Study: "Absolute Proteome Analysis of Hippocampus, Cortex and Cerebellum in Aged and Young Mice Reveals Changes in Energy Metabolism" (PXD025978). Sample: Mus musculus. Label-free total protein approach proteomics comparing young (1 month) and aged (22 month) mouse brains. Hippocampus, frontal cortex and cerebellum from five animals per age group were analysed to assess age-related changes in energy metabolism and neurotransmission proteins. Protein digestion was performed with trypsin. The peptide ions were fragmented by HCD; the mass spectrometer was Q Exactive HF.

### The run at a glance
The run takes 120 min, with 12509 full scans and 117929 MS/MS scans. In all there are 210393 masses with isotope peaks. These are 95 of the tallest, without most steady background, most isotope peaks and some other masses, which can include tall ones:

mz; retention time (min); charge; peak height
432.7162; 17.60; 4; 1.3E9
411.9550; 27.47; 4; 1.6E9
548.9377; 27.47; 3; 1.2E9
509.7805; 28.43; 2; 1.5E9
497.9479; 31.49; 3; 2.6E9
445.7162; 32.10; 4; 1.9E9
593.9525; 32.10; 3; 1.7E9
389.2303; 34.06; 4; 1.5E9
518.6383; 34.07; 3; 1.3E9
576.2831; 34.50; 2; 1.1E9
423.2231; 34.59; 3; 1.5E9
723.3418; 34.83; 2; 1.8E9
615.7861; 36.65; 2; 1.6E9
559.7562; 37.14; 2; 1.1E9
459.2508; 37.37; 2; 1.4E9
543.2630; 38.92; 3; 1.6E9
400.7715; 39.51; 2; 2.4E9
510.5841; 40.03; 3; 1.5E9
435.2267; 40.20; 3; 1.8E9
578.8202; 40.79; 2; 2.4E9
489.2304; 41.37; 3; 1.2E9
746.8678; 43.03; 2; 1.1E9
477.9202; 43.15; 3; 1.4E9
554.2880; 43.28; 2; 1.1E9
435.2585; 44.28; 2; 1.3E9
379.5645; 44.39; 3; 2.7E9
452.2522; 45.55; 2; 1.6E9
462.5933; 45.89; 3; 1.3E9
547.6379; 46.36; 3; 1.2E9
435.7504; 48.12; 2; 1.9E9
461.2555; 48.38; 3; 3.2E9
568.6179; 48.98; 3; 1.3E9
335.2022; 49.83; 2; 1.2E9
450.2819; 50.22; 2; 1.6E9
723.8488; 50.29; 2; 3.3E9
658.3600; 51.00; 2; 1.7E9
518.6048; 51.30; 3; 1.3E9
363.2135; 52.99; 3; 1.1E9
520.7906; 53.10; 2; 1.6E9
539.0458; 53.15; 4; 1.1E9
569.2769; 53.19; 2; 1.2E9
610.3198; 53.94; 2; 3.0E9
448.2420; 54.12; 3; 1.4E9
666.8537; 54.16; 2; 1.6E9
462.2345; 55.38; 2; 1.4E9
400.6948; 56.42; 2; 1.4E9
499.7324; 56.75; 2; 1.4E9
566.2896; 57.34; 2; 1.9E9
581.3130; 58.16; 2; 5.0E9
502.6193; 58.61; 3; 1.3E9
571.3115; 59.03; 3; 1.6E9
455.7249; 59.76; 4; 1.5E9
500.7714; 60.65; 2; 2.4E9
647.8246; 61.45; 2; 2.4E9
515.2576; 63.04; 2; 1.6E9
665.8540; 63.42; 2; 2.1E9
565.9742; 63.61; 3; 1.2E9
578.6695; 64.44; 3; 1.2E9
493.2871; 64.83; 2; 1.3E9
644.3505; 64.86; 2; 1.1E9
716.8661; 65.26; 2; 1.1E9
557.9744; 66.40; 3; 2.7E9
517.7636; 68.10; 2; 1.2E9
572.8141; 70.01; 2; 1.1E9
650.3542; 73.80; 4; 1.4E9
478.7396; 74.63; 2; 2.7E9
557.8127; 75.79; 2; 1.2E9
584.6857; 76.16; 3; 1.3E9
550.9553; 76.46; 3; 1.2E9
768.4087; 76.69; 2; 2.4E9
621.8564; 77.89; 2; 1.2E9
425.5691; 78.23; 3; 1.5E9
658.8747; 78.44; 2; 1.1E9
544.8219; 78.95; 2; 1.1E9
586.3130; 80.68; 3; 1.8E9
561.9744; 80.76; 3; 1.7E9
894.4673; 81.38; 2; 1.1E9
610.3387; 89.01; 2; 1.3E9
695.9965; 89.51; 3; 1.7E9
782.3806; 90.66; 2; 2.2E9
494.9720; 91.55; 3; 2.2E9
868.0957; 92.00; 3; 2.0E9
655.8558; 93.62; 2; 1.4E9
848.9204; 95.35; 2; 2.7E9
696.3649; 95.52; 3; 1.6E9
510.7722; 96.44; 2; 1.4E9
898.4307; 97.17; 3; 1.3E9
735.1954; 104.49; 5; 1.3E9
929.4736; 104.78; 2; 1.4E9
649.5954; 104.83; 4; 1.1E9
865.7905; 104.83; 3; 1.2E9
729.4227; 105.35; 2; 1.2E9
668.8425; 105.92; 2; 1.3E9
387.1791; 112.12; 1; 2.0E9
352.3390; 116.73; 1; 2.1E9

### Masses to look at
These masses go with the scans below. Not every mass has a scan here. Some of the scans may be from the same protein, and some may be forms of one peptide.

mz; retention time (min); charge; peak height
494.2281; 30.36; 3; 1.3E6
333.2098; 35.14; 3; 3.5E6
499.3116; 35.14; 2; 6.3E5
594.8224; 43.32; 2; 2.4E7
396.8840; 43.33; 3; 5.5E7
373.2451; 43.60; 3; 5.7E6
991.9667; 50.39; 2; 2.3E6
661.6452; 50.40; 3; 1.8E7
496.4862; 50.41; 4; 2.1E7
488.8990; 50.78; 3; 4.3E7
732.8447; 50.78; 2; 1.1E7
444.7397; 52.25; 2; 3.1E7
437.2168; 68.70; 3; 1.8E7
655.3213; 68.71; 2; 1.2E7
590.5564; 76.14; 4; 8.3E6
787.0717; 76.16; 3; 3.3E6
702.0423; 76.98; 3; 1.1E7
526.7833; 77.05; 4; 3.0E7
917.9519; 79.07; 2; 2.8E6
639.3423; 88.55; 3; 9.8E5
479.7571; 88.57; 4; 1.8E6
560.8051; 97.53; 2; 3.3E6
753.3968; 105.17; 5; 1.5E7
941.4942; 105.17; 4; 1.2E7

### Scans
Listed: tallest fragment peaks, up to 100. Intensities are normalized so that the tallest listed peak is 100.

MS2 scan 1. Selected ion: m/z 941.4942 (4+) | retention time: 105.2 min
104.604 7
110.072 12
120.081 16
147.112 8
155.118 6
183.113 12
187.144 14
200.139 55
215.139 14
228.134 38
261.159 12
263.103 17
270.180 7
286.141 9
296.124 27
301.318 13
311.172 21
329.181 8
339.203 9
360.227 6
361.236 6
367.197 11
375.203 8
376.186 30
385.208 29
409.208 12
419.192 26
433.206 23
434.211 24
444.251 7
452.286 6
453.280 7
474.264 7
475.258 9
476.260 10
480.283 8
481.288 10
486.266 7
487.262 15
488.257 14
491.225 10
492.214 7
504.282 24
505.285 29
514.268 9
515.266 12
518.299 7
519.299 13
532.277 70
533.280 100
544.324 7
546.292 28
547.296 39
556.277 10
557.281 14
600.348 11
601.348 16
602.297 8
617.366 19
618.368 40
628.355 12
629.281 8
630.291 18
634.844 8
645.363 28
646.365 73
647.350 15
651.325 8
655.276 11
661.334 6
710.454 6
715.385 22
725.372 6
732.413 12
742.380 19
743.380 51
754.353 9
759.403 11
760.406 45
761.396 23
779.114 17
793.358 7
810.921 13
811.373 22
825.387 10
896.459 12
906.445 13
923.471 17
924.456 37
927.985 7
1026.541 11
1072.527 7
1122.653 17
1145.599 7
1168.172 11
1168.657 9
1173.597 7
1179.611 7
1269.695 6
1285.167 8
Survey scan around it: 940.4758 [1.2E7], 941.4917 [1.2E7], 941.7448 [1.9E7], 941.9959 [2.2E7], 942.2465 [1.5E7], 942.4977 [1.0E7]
Proposed peptides:
  NLTIEDPVEALHLGTLMAAHGYFFPISDHVLTLK (60%)
Protein: Regulator of G-protein signaling 7 (Rgs7, O54829), if the peptide is right
Fragment annotation:
mz,ion
200.139,a2
743.380,b14-NH3(2+)
228.134,b2
546.292,y14(3+)
311.172,b3-H2O
1122.653,y10
120.081,imm(F)
110.072,imm(H)
1026.541,y28(3+)
329.181,b3
147.112,y1
1145.599,y31(3+)
710.454,y6

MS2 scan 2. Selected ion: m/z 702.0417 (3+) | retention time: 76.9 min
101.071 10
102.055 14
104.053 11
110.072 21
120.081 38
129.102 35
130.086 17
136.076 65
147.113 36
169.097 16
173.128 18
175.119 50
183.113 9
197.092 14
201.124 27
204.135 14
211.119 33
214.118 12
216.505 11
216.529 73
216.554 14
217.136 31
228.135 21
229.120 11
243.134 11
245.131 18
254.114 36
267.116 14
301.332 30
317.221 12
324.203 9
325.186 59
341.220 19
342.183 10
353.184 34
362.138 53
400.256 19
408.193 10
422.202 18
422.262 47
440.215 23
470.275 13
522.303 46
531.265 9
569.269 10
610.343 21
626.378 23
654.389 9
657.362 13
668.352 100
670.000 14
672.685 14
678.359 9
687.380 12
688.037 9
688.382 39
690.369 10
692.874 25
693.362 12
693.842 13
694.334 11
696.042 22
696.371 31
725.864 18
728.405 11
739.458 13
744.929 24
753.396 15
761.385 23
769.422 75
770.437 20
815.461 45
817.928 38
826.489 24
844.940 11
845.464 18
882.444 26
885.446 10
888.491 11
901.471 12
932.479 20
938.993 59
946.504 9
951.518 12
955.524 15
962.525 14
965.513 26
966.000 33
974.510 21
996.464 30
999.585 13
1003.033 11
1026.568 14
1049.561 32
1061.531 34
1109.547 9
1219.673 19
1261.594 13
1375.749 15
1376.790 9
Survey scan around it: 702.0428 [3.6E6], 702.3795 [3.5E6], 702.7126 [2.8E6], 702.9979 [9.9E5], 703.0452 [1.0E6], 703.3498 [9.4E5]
Proposed peptides:
  ARLELADYEAESLARLQR (99%)
Protein: Regulator of G-protein signaling 7 (Rgs7, O54829)
Fragment annotation:
mz,ion
668.352,y11(2+)
769.422,b7
136.076,imm(Y)
938.993,y16(2+)
175.119,y1
422.262,y7(2+)
522.303,y9(2+)
817.928,y14(2+)
1061.531,b9
211.119,b2-NH3
696.371,parent-NH3(3+)
882.444,y15(2+)
965.513,b17(2+)
826.489,y7-NH3
626.378,y5-NH3
761.385,y13(2+)
696.042,parent-H2O(3+)
932.479,b8
725.864,y12(2+)
955.524,y8-NH3
1026.568,y9-NH3
102.055,imm(E)
1261.594,b11
470.275,b4
739.458,y6-NH3
901.471,b16(2+)
844.940,b15(2+)
101.071,imm(Q)
531.265,b9(2+)
324.203,b3-NH3
678.359,y17(3+)
654.389,b6

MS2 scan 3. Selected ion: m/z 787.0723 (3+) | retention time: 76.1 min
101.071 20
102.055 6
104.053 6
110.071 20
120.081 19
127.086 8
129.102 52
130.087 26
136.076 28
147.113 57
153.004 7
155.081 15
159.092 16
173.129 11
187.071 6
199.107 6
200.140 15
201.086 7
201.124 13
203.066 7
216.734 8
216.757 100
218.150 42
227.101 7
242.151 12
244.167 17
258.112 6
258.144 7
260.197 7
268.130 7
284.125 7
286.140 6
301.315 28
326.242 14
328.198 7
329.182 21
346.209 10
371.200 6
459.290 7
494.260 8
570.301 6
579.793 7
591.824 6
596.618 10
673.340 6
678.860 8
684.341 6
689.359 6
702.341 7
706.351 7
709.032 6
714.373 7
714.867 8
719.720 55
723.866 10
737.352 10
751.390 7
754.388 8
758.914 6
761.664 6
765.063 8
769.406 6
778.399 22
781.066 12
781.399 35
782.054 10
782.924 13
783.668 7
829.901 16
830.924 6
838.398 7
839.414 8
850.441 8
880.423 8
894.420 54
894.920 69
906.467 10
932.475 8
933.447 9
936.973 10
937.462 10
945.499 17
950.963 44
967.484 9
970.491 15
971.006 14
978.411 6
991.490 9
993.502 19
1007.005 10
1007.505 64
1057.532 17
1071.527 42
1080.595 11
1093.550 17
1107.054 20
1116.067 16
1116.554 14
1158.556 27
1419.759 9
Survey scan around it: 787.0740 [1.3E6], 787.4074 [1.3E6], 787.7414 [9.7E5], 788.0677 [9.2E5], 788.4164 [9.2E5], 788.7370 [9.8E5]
Proposed peptides:
  SDSYPRFIRSSAYQELLQAK (90%)
Protein: Regulator of G-protein signaling 7 (Rgs7, O54829)
Fragment annotation:
mz,ion
894.920,b15(2+) isotope
1007.505,b17(2+)
147.113,y1
719.720,y18(3+)
894.420,b15(2+)
129.102,y1-H2O
950.963,b16(2+)
1071.527,b18(2+)
218.150,y2
781.399,parent-NH3(3+)
136.076,imm(Y)
130.087,y1-NH3
329.182,y3-NH3
1107.054,b19(2+)
101.071,imm(Q)
120.081,imm(F)
829.901,b14(2+)
200.140,y2-H2O
201.124,y2-NH3
781.066,parent-H2O(3+)
346.209,y3
459.290,y4
203.066,b2
328.198,y3-H2O
102.055,imm(E)
684.341,b12(2+)

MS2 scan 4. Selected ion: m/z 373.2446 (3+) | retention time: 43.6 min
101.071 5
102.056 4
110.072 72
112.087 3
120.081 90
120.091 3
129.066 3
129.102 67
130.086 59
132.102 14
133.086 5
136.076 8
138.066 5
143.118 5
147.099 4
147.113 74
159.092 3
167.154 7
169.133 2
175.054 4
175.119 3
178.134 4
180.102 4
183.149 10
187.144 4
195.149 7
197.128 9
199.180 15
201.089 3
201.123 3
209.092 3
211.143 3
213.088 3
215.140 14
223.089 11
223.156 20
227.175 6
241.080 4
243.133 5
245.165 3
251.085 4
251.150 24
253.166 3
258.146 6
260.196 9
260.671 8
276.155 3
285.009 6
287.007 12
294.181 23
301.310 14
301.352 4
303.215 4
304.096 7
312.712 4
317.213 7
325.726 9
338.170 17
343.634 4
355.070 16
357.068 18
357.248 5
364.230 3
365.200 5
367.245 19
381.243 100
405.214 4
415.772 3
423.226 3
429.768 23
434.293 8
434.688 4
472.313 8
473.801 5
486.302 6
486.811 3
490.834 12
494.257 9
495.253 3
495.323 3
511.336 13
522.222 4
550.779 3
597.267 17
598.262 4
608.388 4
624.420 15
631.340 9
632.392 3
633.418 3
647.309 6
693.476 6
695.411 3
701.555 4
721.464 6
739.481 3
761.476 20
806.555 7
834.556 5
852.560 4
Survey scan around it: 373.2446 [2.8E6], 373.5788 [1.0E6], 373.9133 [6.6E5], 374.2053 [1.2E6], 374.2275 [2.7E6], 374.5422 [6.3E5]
Proposed peptides:
  HLIRIQPLK (99%)
Protein: Large ribosomal subunit protein uL30m (Mrpl30, Q9D7N6)
Fragment annotation:
mz,ion
381.243,b6(2+)
147.113,y1
110.072,imm(H)
129.102,y1-H2O
130.086,y1-NH3
251.150,b2
429.768,b7(2+)
223.156,a2
761.476,b6
367.245,parent-H2O(3+)
199.180,LI-CO internal
511.336,IRIQ internal
490.834,y8(2+)
183.149,PL-CO internal
260.196,y2
260.671,b4(2+)
434.293,y7(2+)
317.213,b5(2+)
227.175,LI internal
357.248,y3
101.071,imm(Q)
211.143,PL internal
633.418,b5
112.087,imm(R-NH3)
364.230,b3

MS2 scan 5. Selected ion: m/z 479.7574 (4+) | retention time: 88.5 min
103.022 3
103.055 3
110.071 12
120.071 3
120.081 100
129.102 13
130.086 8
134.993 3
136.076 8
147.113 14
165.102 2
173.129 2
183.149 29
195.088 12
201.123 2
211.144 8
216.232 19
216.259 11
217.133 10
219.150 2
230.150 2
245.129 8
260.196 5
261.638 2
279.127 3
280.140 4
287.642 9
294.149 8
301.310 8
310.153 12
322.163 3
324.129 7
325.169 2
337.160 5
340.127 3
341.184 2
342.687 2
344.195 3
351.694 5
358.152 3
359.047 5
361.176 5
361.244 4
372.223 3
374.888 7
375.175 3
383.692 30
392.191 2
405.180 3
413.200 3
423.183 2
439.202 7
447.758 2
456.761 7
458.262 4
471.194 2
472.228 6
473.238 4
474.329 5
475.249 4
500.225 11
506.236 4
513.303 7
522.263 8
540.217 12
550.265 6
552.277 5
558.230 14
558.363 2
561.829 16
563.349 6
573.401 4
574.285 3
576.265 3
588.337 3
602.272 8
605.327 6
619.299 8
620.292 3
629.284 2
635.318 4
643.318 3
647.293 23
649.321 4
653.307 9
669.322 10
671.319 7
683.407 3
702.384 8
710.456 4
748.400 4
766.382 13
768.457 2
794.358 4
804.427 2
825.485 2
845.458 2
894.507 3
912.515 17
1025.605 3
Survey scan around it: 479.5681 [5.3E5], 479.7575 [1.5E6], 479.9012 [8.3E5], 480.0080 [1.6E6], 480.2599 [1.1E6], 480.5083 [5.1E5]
Proposed peptides:
  AAHGYFFPISDHVLTLK (99%)
Protein: Regulator of G-protein signaling 7 (Rgs7, O54829)
Fragment annotation:
mz,ion
120.081,imm(F)
647.293,b6
912.515,y8
561.829,y10(2+)
147.113,y1
129.102,y1-H2O
110.071,imm(H)
500.225,b5
130.086,y1-NH3
136.076,imm(Y)
619.299,a6
456.761,y8(2+)
374.888,y10(3+)
513.303,y9(2+)
472.228,a5
550.265,PISDH internal
474.329,y4
260.196,y2
337.160,b4
361.244,y3
280.140,b3
794.358,b7
710.456,y6
475.249,parent-H2O(4+)
573.401,y5
358.152,HGY internal
1025.605,y9
413.200,PISD internal
894.507,y8-H2O
340.127,SDH internal
447.758,y8-H2O(2+)
825.485,y7
629.284,b6-H2O

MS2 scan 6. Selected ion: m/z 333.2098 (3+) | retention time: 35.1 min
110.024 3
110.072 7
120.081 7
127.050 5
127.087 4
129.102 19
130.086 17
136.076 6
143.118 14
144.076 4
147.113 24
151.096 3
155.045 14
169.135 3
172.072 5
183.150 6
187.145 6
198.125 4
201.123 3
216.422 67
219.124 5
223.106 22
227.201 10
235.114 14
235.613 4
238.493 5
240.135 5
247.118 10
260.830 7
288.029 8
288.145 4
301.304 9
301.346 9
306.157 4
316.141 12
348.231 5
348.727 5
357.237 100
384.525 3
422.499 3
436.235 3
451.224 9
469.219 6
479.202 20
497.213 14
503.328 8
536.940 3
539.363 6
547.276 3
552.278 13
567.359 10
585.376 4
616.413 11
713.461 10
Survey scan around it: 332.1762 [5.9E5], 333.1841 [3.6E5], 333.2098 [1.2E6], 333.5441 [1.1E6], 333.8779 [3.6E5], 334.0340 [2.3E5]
Proposed peptides:
  NGIPIRTVK (99%)
Protein: Regulator of G-protein signaling 7 (Rgs7, O54829)
Fragment annotation:
mz,ion
357.237,y6(2+)
147.113,y1
129.102,y1-H2O
130.086,y1-NH3
155.045,b2-NH3
616.413,y5
567.359,PIRTV internal
713.461,y6
503.328,y4
348.231,y6-H2O(2+)
348.727,y6-NH3(2+)
238.493,y6(3+)
172.072,b2
144.076,a2

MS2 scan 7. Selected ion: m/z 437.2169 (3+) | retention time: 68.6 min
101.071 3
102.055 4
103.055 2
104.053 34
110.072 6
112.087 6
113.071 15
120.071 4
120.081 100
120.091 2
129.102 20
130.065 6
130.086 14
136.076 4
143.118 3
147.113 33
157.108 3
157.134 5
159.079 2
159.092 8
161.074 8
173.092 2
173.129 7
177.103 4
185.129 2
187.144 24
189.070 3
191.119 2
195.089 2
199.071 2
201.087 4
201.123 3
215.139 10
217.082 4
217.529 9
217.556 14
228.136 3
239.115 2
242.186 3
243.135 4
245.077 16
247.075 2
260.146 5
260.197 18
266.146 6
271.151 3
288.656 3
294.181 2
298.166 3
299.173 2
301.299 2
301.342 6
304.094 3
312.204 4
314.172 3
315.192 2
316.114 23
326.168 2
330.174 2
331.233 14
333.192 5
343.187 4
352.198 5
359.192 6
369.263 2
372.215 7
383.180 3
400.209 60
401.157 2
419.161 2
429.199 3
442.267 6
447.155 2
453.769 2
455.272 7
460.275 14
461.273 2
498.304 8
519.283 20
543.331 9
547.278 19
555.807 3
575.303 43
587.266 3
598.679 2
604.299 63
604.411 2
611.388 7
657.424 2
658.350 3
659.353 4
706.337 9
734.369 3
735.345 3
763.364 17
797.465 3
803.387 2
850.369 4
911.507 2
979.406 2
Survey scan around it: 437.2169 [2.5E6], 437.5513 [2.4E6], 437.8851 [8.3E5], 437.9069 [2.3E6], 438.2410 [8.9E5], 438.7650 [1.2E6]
Proposed peptides:
  RWGFGMDEALK (99%)
Protein: Regulator of G-protein signaling 7 (Rgs7, O54829)
Fragment annotation:
mz,ion
120.081,imm(F)
604.299,b5
400.209,b3
575.303,y5
104.053,imm(M)
147.113,y1
316.114,DEA internal
519.283,a4
129.102,y1-H2O
547.278,b4
260.197,y2
763.364,y7
245.077,DE internal
460.275,y4
130.086,y1-NH3
331.233,y3
706.337,y6
159.092,imm(W)
161.074,GM-CO internal
372.215,a3
442.267,y4-H2O
112.087,imm(R-NH3)
157.134,AL-CO internal
217.082,DE-CO internal
850.369,b7
343.187,b2
201.087,EA internal
102.055,imm(E)
189.070,GM internal
735.345,b6
429.199,DEAL internal
383.180,b3-NH3
587.266,b5-NH3
304.094,GMD internal
242.186,y2-H2O
447.155,MDEA internal
247.075,MD internal
979.406,b8
185.129,AL internal
173.092,EA-CO internal
315.192,a2
Likely interfering peptide: LEASNWLTHIK (3+, m/z 437.91): b2 243.135, b3 314.172, y4 498.304, y5 611.388, y6 797.465, y7 911.507

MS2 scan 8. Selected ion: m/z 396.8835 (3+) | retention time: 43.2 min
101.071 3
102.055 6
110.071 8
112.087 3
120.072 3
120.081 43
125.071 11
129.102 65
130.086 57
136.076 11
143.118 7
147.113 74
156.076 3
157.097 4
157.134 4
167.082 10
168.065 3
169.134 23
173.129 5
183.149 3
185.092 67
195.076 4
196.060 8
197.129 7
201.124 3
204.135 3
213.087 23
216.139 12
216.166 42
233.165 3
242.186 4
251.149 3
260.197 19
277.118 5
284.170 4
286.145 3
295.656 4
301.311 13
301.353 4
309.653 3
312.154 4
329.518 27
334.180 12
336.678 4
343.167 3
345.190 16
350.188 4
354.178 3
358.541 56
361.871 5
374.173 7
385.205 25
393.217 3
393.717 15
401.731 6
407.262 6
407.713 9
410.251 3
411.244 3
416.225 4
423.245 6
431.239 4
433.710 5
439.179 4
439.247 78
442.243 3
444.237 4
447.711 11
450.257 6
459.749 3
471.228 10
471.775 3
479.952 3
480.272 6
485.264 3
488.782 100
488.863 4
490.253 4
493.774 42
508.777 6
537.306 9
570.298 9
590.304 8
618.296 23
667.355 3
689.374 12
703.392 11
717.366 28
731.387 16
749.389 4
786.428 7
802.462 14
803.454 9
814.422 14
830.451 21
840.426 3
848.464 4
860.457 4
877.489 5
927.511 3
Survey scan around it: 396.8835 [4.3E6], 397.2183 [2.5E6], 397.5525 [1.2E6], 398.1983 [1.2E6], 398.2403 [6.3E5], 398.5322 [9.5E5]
Proposed peptides:
  DPVGREQFLK (99%)
Protein: Regulator of G-protein signaling 7 (Rgs7, O54829)
Fragment annotation:
mz,ion
488.782,y8(2+)
439.247,y7(2+)
147.113,y1
185.092,a2
129.102,y1-H2O
130.086,y1-NH3
358.541,y9(3+)
120.081,imm(F)
213.087,b2
169.134,PV-CO internal
260.197,y2
802.462,y6-H2O
471.228,GREQ internal
537.306,y9(2+)
197.129,PV internal
407.262,y3
401.731,y6-H2O(2+)
102.055,imm(E)
480.272,y8-NH3(2+)
877.489,y7
860.457,y7-NH3
312.154,b3
157.097,VG internal
195.076,b2-H2O
242.186,y2-H2O
667.355,PVGREQ internal
410.251,PVGR internal
101.071,imm(Q)
112.087,imm(R-NH3)
204.135,y3(2+)
442.243,VGRE internal

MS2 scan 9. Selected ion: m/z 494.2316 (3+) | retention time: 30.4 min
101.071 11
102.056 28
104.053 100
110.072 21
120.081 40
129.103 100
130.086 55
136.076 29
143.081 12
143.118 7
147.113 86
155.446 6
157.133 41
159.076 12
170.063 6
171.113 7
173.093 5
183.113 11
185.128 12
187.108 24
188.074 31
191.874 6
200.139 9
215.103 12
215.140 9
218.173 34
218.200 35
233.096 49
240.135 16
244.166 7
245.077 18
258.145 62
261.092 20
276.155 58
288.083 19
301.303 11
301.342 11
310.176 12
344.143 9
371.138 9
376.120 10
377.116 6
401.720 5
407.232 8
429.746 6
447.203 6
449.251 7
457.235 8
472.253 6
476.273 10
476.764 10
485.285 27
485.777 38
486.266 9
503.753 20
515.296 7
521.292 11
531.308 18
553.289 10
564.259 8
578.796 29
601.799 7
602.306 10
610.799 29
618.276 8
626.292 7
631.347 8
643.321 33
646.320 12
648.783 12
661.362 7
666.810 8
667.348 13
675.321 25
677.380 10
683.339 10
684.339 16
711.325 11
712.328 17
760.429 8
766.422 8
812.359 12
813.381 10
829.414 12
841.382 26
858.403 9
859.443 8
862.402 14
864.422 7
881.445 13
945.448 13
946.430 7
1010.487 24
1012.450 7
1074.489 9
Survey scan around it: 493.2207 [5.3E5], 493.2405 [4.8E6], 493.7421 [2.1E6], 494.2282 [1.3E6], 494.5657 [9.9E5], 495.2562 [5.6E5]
Proposed peptides:
  MEDVIARM(+15.99)QDEK (99%)
Protein: Regulator of G-protein signaling 7 (Rgs7, O54829)
Fragment annotation:
mz,ion
129.103,y1-H2O
104.053,imm(M)
147.113,y1
258.145,y2-H2O
276.155,y2
130.086,y1-NH3
233.096,a2
643.321,y11-CH4SO(2+)
610.799,y10(2+)
102.056,imm(E)
675.321,y11(2+)
503.753,y8(2+)
261.092,b2
829.414,y7-CH4SO
101.071,imm(Q)
521.292,y9-CH4SO(2+)
553.289,y9(2+)
376.120,b3
602.306,y10-H2O(2+) isotope
344.143,EDV internal
666.810,y11-NH3(2+)
601.799,y10-H2O(2+)
447.203,y7(2+)

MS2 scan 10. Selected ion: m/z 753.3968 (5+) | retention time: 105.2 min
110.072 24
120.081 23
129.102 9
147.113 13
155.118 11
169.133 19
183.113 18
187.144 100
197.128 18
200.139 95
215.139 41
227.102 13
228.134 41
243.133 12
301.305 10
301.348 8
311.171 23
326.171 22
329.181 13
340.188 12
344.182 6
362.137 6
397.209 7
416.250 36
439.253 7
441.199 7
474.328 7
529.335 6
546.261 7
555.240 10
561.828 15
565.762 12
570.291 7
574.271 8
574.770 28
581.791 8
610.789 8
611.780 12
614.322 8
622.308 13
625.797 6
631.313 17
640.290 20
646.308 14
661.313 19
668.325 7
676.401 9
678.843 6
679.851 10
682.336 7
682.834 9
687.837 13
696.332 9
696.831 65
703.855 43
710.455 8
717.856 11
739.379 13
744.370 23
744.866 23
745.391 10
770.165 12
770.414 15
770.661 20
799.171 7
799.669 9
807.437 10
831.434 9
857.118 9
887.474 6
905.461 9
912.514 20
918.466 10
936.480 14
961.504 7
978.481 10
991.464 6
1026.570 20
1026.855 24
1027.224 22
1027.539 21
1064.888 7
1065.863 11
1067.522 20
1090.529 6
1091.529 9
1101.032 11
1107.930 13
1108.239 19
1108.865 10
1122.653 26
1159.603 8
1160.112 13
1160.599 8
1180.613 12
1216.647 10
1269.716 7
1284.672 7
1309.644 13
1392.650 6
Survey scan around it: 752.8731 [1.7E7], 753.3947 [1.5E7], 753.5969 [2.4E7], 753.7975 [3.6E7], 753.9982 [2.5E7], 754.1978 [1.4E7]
Against scan 5, the neutral mass is about 1846.95 Da heavier. The peaks in common include that scan's y1, y4, y6, y8 and y10(2+).
Proposed peptides:
  NLTIEDPVEALHLGTLMAAHGYFFPISDHVLTLK (90%)
Protein: Regulator of G-protein signaling 7 (Rgs7, O54829)
Fragment annotation:
mz,ion
200.139,a2
228.134,b2
1122.653,y10
110.072,imm(H)
311.171,b3-H2O
120.081,imm(F)
912.514,y8
561.828,y10(2+)
1160.112,y21(2+) isotope
329.181,b3
147.113,y1
129.102,y1-H2O
710.455,y6
1159.603,y21(2+)
1269.716,y11
1284.672,y23(2+)
1064.888,y29(3+)
397.209,PVEA internal
441.199,EDPV internal
668.325,b6-H2O
474.328,y4
887.474,y15(2+)
344.182,TIE internal
Likely interfering peptide: VPELMEMFLPATK (2+, m/z 753.39): b2 197.128, b3 326.171, y4 416.250, b4 439.253, y5 529.335, b5 570.291, y6 676.401, y7 807.437, y8 936.480, y9 1067.522, b9 1090.529, y10 1180.613, y11 1309.644

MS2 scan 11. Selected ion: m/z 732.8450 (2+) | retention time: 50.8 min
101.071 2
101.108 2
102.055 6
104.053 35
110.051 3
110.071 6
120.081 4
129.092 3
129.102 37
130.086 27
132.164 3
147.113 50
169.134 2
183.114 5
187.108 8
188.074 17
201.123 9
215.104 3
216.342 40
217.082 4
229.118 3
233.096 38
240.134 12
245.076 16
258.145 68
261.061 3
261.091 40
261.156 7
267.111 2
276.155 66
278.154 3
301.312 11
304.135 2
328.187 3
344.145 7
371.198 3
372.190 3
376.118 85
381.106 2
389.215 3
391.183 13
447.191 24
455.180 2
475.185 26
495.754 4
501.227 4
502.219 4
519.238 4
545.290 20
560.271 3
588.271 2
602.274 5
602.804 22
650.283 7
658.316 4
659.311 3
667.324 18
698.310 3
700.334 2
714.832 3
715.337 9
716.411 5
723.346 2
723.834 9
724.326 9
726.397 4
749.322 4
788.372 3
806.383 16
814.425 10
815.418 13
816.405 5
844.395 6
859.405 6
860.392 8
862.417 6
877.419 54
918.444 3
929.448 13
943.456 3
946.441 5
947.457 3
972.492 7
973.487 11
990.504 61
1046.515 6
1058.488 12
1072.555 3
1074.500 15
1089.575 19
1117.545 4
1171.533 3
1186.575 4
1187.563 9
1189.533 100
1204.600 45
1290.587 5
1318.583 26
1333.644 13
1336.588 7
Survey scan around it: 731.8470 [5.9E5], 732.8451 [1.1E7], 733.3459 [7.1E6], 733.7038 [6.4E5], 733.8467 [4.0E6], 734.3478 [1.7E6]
Relative to scan 9, this peptide measures about 16.00 Da lighter. Shared peaks include that scan's b2, b3, y1 and y2. Moved by the same mass, divided by the ion's charge: that scan's y8(2+) to 495.754, y9(2+) to 545.290, y10(2+) to 602.804, y11(2+) to 667.324.
Proposed peptides:
  MEDVIARMQDEK (99%)
Protein: Regulator of G-protein signaling 7 (Rgs7, O54829)
Fragment annotation:
mz,ion
1189.533,b10
376.118,b3
258.145,y2-H2O
276.155,y2
990.504,y8
877.419,y7
147.113,y1
1204.600,y10
261.091,b2
233.096,a2
129.102,y1-H2O
104.053,imm(M)
130.086,y1-NH3
1318.583,b11
475.185,b4
447.191,a4
602.804,y10(2+)
545.290,y9(2+)
1089.575,y9
667.324,y11(2+)
245.076,ED internal
806.383,y6
1074.500,b9
1333.644,y11
391.183,y3
723.834,parent-H2O(2+)
724.326,parent-NH3(2+)
1187.563,y10-NH3
860.392,y7-NH3
187.108,DV-CO internal
650.283,y5
972.492,y8-H2O
344.145,EDV internal
102.055,imm(E)
1046.515,a9
859.405,y7-H2O
1290.587,a11
946.441,b8
495.754,y8(2+)
519.238,y4
658.316,y11-H2O(2+)
502.219,y4-NH3
217.082,ED-CO internal
501.227,y4-H2O
328.187,DVI internal
1072.555,y9-NH3
1171.533,b10-H2O
659.311,b6
215.104,DV internal
560.271,a5
788.372,y6-H2O
588.271,b5
101.071,imm(Q)
101.108,imm(K)

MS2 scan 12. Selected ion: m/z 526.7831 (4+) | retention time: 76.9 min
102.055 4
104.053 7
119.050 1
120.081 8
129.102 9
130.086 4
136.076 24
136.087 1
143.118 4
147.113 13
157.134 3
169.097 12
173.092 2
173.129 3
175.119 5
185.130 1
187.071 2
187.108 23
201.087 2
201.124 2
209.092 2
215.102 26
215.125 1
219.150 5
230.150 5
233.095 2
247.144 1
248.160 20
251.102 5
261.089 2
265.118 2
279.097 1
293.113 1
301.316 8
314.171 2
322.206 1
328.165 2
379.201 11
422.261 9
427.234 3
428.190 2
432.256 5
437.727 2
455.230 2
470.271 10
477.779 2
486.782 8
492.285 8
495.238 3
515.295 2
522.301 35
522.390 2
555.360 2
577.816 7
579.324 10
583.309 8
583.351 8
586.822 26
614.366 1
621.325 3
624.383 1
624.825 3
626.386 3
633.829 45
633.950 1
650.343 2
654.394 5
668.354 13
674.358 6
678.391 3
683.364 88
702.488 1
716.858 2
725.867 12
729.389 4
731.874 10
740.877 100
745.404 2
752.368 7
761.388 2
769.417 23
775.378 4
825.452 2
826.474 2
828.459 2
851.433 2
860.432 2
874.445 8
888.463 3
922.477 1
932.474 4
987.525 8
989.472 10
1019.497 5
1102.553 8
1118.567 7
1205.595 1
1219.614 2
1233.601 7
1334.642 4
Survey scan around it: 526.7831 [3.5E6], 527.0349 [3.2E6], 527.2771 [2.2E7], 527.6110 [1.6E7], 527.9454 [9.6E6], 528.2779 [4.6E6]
Same neutral mass as scan 2, in a different charge state and at about the same time. Shared peaks include that scan's b7, b8, y1, y7(2+), y9(2+), y11(2+), y12(2+) and y13(2+).
Proposed peptides:
  ARLELADYEAESLARLQR (99%)
Protein: Regulator of G-protein signaling 7 (Rgs7, O54829)
Fragment annotation:
mz,ion
522.301,y9(2+)
586.822,y10(2+)
136.076,imm(Y)
769.417,b7
668.354,y11(2+)
725.867,y12(2+)
470.271,b4
422.261,y7(2+)
583.351,b5
486.782,y8(2+)
577.816,y10-H2O(2+)
654.394,b6
175.119,y1
932.474,b8
102.055,imm(E)
555.360,a5
761.388,y13(2+)
716.858,y12-H2O(2+)
477.779,y8-H2O(2+)
322.206,y5(2+)
Likely interfering peptide: VDVTSRAVMEIMTK (3+, m/z 527.28): y1 147.113, b2 215.102, y2 248.160, b3 314.171, y3 379.201, y4 492.285, y5 621.325, b7 729.389, y6 752.368, b8 828.459, y7 851.433, y8 922.477

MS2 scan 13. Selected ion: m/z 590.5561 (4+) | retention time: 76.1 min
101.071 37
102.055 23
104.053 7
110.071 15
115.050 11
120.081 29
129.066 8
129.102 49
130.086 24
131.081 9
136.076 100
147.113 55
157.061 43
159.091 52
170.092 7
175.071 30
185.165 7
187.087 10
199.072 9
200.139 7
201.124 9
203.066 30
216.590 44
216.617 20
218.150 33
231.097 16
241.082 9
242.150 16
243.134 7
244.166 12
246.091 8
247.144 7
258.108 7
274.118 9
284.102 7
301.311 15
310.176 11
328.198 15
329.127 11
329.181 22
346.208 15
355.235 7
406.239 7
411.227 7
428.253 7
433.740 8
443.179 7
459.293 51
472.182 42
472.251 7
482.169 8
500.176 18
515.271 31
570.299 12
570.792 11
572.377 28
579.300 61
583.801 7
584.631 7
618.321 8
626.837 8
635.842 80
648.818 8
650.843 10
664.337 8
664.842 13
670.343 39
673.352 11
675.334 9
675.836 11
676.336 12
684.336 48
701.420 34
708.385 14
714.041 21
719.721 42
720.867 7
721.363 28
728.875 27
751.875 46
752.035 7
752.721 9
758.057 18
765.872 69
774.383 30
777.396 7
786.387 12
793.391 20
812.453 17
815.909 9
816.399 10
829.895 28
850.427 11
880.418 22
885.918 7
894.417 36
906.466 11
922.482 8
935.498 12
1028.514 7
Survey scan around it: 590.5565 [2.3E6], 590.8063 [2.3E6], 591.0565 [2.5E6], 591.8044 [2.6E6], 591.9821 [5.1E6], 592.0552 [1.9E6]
Same neutral mass as scan 3, in a different charge state and at about the same time. Recurring here: that scan's b12(2+), b14(2+), b15(2+), y1, y2, y3, y4 and y18(3+).
Proposed peptides:
  SDSYPRFIRSSAYQELLQAK (99%)
Protein: Regulator of G-protein signaling 7 (Rgs7, O54829)
Fragment annotation:
mz,ion
136.076,imm(Y)
765.872,b13(2+)
147.113,y1
459.293,y4
129.102,y1-H2O
684.336,b12(2+)
719.721,y18(3+)
101.071,imm(Q)
894.417,b15(2+)
701.420,y6
218.150,y2
175.071,a2
203.066,b2
120.081,imm(F)
572.377,y5
829.895,b14(2+)
130.086,y1-NH3
102.055,imm(E)
329.181,y3-NH3
758.057,y19(3+)
812.453,y7-NH3
346.208,y3
328.198,y3-H2O
676.336,b12-H2O(2+) 2nd isotope
675.836,b12-H2O(2+) isotope
675.334,b12-H2O(2+)
201.124,y2-NH3
648.818,b11(2+)
355.235,LLQ internal
406.239,y7-H2O(2+)
200.139,y2-H2O

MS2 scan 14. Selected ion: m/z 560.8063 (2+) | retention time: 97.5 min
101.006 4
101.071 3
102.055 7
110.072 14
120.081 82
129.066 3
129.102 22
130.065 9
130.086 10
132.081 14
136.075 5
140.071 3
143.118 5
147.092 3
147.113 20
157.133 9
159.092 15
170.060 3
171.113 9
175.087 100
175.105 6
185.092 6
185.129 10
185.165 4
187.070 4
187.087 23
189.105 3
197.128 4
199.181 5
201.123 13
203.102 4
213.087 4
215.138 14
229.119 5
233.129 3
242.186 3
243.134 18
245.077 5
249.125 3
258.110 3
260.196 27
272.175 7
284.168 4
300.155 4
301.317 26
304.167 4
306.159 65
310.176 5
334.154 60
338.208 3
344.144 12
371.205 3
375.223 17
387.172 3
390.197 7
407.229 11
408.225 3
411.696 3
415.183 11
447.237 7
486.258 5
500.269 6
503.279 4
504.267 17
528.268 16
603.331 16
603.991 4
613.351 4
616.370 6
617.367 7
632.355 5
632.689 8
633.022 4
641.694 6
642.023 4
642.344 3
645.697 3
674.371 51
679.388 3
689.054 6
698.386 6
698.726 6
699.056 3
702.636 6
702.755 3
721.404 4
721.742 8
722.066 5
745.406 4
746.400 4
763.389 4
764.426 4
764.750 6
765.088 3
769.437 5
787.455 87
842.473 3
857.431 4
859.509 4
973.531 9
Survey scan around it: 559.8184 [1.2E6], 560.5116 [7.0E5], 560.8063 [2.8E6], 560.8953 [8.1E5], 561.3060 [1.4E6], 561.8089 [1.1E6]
Proposed peptides:
  FWLAVEDLK (99%)
Protein: Regulator of G-protein signaling 7 (Rgs7, O54829)
Fragment annotation:
mz,ion
787.455,y7
120.081,imm(F)
306.159,a2
334.154,b2
674.371,y6
260.196,y2
129.102,y1-H2O
147.113,y1
504.267,y4
375.223,y3
603.331,y5
159.092,imm(W)
201.123,VE-CO internal
344.144,VED internal
415.183,AVED internal
130.086,y1-NH3
185.129,LA internal
973.531,y8
157.133,LA-CO internal
171.113,AV internal
102.055,imm(E)
447.237,b3
500.269,b4-H2O
245.077,ED internal
486.258,y4-H2O
143.118,AV-CO internal
769.437,y7-H2O
229.119,VE internal
300.155,AVE internal
242.186,y2-H2O
371.205,WLA internal

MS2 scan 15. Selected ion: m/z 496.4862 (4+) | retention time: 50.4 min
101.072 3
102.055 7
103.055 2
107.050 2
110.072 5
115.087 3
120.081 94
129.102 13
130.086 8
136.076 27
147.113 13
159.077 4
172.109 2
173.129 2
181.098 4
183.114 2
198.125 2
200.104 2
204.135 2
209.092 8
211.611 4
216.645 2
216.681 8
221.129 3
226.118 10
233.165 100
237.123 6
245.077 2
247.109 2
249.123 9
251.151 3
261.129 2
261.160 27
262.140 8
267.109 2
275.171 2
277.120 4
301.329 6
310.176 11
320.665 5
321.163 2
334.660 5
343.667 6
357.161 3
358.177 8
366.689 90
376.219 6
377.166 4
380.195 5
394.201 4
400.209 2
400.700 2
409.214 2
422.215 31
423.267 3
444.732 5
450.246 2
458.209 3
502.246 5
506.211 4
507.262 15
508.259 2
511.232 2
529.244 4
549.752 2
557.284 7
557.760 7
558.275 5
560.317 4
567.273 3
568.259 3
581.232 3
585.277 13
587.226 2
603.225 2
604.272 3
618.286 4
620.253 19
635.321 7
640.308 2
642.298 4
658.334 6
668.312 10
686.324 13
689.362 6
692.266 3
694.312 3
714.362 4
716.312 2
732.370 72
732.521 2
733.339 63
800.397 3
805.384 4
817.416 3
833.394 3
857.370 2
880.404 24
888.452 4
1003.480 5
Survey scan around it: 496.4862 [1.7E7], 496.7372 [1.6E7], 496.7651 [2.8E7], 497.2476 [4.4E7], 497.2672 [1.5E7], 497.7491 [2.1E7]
Proposed peptides:
  EPGRYTFEDAQEHIYK (99%)
Protein: Regulator of G-protein signaling 7 (Rgs7, O54829)
Fragment annotation:
mz,ion
120.081,imm(F)
422.215,b4-H2O
136.076,imm(Y)
147.113,y1
686.324,b6-H2O
129.102,y1-H2O
585.277,b5-H2O
310.176,y2
209.092,b2-H2O
130.086,y1-NH3
557.760,y9-H2O(2+)
102.055,a1
343.667,b6-H2O(2+)
689.362,y5
444.732,y7(2+)
502.246,y8(2+)
110.072,imm(H)
1003.480,y8
380.195,EHI internal
560.317,y4
888.452,y7
211.611,b4-H2O(2+)
101.072,imm(Q)
833.394,b7-H2O
817.416,y6
800.397,y6-NH3
567.273,y13(3+)
400.700,y6-NH3(2+)
409.214,y6(2+)
400.209,y6-H2O(2+)

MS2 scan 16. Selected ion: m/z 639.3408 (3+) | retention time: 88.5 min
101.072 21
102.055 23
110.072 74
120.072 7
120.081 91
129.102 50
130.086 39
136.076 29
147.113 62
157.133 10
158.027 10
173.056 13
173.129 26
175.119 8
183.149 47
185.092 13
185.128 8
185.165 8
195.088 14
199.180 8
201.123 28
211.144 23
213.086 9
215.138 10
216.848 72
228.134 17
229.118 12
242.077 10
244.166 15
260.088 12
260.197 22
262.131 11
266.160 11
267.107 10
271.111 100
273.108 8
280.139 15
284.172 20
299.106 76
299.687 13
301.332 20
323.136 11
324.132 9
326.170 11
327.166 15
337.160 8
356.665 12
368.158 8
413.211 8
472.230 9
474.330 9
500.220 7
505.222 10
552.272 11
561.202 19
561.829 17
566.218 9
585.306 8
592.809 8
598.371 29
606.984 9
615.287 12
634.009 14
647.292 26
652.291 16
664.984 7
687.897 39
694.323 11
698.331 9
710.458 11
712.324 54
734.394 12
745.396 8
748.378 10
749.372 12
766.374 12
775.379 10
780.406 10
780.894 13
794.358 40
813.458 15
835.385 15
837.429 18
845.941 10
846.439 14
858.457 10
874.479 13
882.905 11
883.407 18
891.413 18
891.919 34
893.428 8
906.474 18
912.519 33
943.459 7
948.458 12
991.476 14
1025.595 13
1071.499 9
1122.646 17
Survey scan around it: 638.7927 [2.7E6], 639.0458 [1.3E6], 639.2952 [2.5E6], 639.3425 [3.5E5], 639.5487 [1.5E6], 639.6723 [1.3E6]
Same neutral mass as scan 5, in a different charge state and at about the same time. The peaks in common include that scan's b7, y1, y2, y4, y6, y8, y9 and y10(2+).
Proposed peptides:
  AAHGYFFPISDHVLTLK (99%)
Protein: Regulator of G-protein signaling 7 (Rgs7, O54829)
Fragment annotation:
mz,ion
120.081,imm(F)
110.072,imm(H)
147.113,y1
129.102,y1-H2O
794.358,b7
130.086,y1-NH3
912.519,y8
136.076,imm(Y)
647.292,b6
260.197,y2
891.413,b8
561.829,y10(2+)
1122.646,y10
280.139,b3
1025.595,y9
710.458,y6
262.131,b3-H2O
505.222,HGYF internal
472.230,a5
474.330,y4
368.158,GYF internal
337.160,b4
500.220,b5

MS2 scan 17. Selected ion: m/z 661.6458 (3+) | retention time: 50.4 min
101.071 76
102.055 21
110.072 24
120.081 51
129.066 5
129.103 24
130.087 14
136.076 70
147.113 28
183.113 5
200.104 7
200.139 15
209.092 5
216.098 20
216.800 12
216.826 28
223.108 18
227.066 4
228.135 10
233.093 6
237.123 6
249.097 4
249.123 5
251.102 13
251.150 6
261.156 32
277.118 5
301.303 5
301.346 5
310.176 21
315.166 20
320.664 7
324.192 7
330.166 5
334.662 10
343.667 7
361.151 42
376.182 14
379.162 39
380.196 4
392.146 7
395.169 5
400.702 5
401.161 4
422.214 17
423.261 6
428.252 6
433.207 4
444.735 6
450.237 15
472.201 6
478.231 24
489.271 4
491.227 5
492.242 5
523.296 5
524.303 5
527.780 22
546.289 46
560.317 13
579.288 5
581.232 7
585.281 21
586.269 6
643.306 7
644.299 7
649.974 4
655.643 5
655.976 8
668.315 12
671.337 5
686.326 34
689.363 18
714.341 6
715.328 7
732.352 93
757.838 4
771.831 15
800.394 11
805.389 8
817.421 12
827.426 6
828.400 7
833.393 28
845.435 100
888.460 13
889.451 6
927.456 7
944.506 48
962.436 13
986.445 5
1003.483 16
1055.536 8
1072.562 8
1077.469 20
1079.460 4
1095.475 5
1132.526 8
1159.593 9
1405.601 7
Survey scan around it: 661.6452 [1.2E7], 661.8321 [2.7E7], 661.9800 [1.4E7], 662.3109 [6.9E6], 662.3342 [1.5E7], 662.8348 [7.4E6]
Same neutral mass as scan 15, in a different charge state and at about the same time. The peaks in common include that scan's y1, y2, y4, y5, y6, y7, y7(2+) and y8.
Proposed peptides:
  EPGRYTFEDAQEHIYK (99%)
Protein: Regulator of G-protein signaling 7 (Rgs7, O54829)
Fragment annotation:
mz,ion
101.071,imm(Q)
136.076,imm(Y)
120.081,imm(F)
686.326,b6-H2O
147.113,y1
833.393,b7-H2O
129.103,y1-H2O
110.072,imm(H)
585.281,b5-H2O
102.055,a1
310.176,y2
1077.469,b9-H2O
689.363,y5
422.214,b4-H2O
1003.483,y8
771.831,b13-H2O(2+)
130.087,y1-NH3
888.460,y7
560.317,y4
962.436,b8-H2O
817.421,y6
800.394,y6-NH3
655.976,parent-NH3(3+)
1132.526,y9
1405.601,b12-H2O
343.667,b6-H2O(2+)
392.146,FED internal
423.261,y3
444.735,y7(2+)
586.269,b5-NH3
209.092,b2-H2O
655.643,parent-H2O(3+)
395.169,QEH internal
400.702,y6-NH3(2+)
1095.475,b9
380.196,EHI internal

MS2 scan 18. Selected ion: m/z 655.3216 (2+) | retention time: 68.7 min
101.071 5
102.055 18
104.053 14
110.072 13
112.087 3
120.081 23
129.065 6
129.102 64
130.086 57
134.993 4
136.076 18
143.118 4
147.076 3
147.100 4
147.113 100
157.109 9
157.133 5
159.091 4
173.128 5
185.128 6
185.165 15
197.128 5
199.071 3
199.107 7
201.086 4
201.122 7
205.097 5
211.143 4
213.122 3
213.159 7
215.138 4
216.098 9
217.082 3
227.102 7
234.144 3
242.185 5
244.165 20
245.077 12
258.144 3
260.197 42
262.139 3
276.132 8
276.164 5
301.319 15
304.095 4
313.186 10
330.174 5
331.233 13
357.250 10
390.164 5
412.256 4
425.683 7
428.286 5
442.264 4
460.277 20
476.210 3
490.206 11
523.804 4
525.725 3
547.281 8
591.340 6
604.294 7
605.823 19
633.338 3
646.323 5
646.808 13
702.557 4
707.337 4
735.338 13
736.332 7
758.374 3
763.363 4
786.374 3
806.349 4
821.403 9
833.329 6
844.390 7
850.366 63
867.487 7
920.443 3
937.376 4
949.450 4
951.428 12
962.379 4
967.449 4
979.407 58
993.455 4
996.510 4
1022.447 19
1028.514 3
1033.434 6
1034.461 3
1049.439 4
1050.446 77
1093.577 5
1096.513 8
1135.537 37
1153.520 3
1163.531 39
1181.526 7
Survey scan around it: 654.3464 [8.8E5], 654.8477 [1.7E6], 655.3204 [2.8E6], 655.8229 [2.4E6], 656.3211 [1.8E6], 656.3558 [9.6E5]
Same neutral mass as scan 7, at another charge and at about the same time. Shared peaks include scan 7's b6, b7, b8, y1, y2, y3, y4 and y7.
Proposed peptides:
  RWGFGMDEALK (99%)
Protein: Regulator of G-protein signaling 7 (Rgs7, O54829)
Fragment annotation:
mz,ion
147.113,y1
1050.446,b9
129.102,y1-H2O
850.366,b7
979.407,b8
130.086,y1-NH3
260.197,y2
1163.531,b10
1135.537,a10
120.081,imm(F)
460.277,y4
1022.447,a9
102.055,imm(E)
104.053,imm(M)
646.808,parent-NH3(2+)
735.338,b6
331.233,y3
245.077,DE internal
490.206,b8(2+)
547.281,b4
604.294,b5
425.683,b7(2+)
833.329,b7-NH3
185.128,AL internal
242.185,y2-H2O
157.133,AL-CO internal
205.097,GF internal
646.323,parent-H2O(2+)
962.379,b8-NH3
201.086,EA internal
159.091,imm(W)
967.449,y9
949.450,y9-H2O
442.264,y4-H2O
763.363,y7
304.095,GMD internal
1153.520,y10
112.087,imm(R-NH3)
525.725,b9(2+)
217.082,DE-CO internal

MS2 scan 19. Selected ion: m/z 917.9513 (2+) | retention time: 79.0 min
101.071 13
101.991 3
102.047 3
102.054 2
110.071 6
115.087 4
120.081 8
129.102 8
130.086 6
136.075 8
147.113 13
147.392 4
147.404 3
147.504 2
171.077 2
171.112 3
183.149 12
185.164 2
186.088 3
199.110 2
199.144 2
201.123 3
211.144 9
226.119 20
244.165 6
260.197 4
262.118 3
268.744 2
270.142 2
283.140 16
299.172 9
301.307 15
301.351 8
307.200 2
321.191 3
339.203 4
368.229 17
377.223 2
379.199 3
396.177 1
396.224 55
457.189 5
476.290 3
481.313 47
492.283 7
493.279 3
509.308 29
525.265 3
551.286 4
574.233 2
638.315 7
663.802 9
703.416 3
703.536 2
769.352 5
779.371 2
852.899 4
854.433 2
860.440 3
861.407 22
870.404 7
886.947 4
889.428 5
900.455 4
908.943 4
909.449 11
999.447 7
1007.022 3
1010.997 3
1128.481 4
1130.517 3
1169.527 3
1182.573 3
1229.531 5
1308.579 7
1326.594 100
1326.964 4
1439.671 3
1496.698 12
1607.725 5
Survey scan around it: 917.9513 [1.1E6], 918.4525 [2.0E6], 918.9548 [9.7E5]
Proposed peptides:
  LPQGLPTEETMSSTCLK (99%)
Protein: Large ribosomal subunit protein uL30m (Mrpl30, Q9D7N6)
Fragment annotation:
mz,ion
1326.594,y12
396.224,b4
481.313,a5
509.308,b5
861.407,y16(2+)
226.119,PQ internal
368.229,a4
283.140,PQG internal
101.071,imm(Q)
147.113,y1
1496.698,y14
183.149,a2
211.144,b2
663.802,y12(2+)
299.172,QGL internal
129.102,y1-H2O
638.315,y6
1308.579,y12-H2O
492.283,b5-NH3
999.447,y9
870.404,y8
130.086,y1-NH3
1229.531,y11
457.189,PTEE internal
769.352,y7
1607.725,y15-NH3
1128.481,y10
339.203,b3
852.899,y16-NH3(2+)
908.943,parent-H2O(2+)
551.286,y5
260.197,y2
1439.671,y13
379.199,b4-NH3
493.279,PQGLP internal
186.088,QG internal
321.191,b3-H2O
171.112,GL internal
102.054,imm(E)
199.110,PT internal

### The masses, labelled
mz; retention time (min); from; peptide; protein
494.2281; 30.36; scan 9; MEDVIARM(+15.99)QDEK; Rgs7
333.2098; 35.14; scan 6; NGIPIRTVK; Rgs7
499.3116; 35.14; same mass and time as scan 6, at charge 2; NGIPIRTVK; Rgs7
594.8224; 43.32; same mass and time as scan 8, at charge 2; DPVGREQFLK; Rgs7
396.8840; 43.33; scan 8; DPVGREQFLK; Rgs7
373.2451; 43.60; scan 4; HLIRIQPLK; Mrpl30
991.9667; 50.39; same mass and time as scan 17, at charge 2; EPGRYTFEDAQEHIYK; Rgs7
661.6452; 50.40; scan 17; EPGRYTFEDAQEHIYK; Rgs7
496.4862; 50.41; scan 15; EPGRYTFEDAQEHIYK; Rgs7
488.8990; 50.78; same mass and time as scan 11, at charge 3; MEDVIARMQDEK; Rgs7
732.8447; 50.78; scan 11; MEDVIARMQDEK; Rgs7
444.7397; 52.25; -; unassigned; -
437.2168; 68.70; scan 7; RWGFGMDEALK; Rgs7
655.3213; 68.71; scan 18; RWGFGMDEALK; Rgs7
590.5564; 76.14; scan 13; SDSYPRFIRSSAYQELLQAK; Rgs7
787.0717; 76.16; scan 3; SDSYPRFIRSSAYQELLQAK; Rgs7
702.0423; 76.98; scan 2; ARLELADYEAESLARLQR; Rgs7
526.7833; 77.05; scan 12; ARLELADYEAESLARLQR; Rgs7
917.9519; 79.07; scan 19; LPQGLPTEETMSSTCLK; Mrpl30
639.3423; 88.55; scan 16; AAHGYFFPISDHVLTLK; Rgs7
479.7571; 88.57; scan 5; AAHGYFFPISDHVLTLK; Rgs7
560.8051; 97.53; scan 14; FWLAVEDLK; Rgs7
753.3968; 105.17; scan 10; NLTIEDPVEALHLGTLMAAHGYFFPISDHVLTLK; Rgs7
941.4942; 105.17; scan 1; NLTIEDPVEALHLGTLMAAHGYFFPISDHVLTLK (uncertain); Rgs7, if the peptide is right

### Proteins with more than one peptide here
- Scans 2, 3, 5, 6, 7, 8, 9, 10, 11, 12, 13, 14, 15, 16, 17 and 18: 10 peptides of Regulator of G-protein signaling 7 (Rgs7, O54829). These scans cover residues 27-47, 69-102, 141-158, 329-349, 362-370, 413-428 and 432-451 of its 469 residues. Scan 1 may belong here too.
- Scans 4 and 19: 2 peptides of Large ribosomal subunit protein uL30m (Mrpl30, Q9D7N6). These scans cover residues 115-140 of its 160 residues.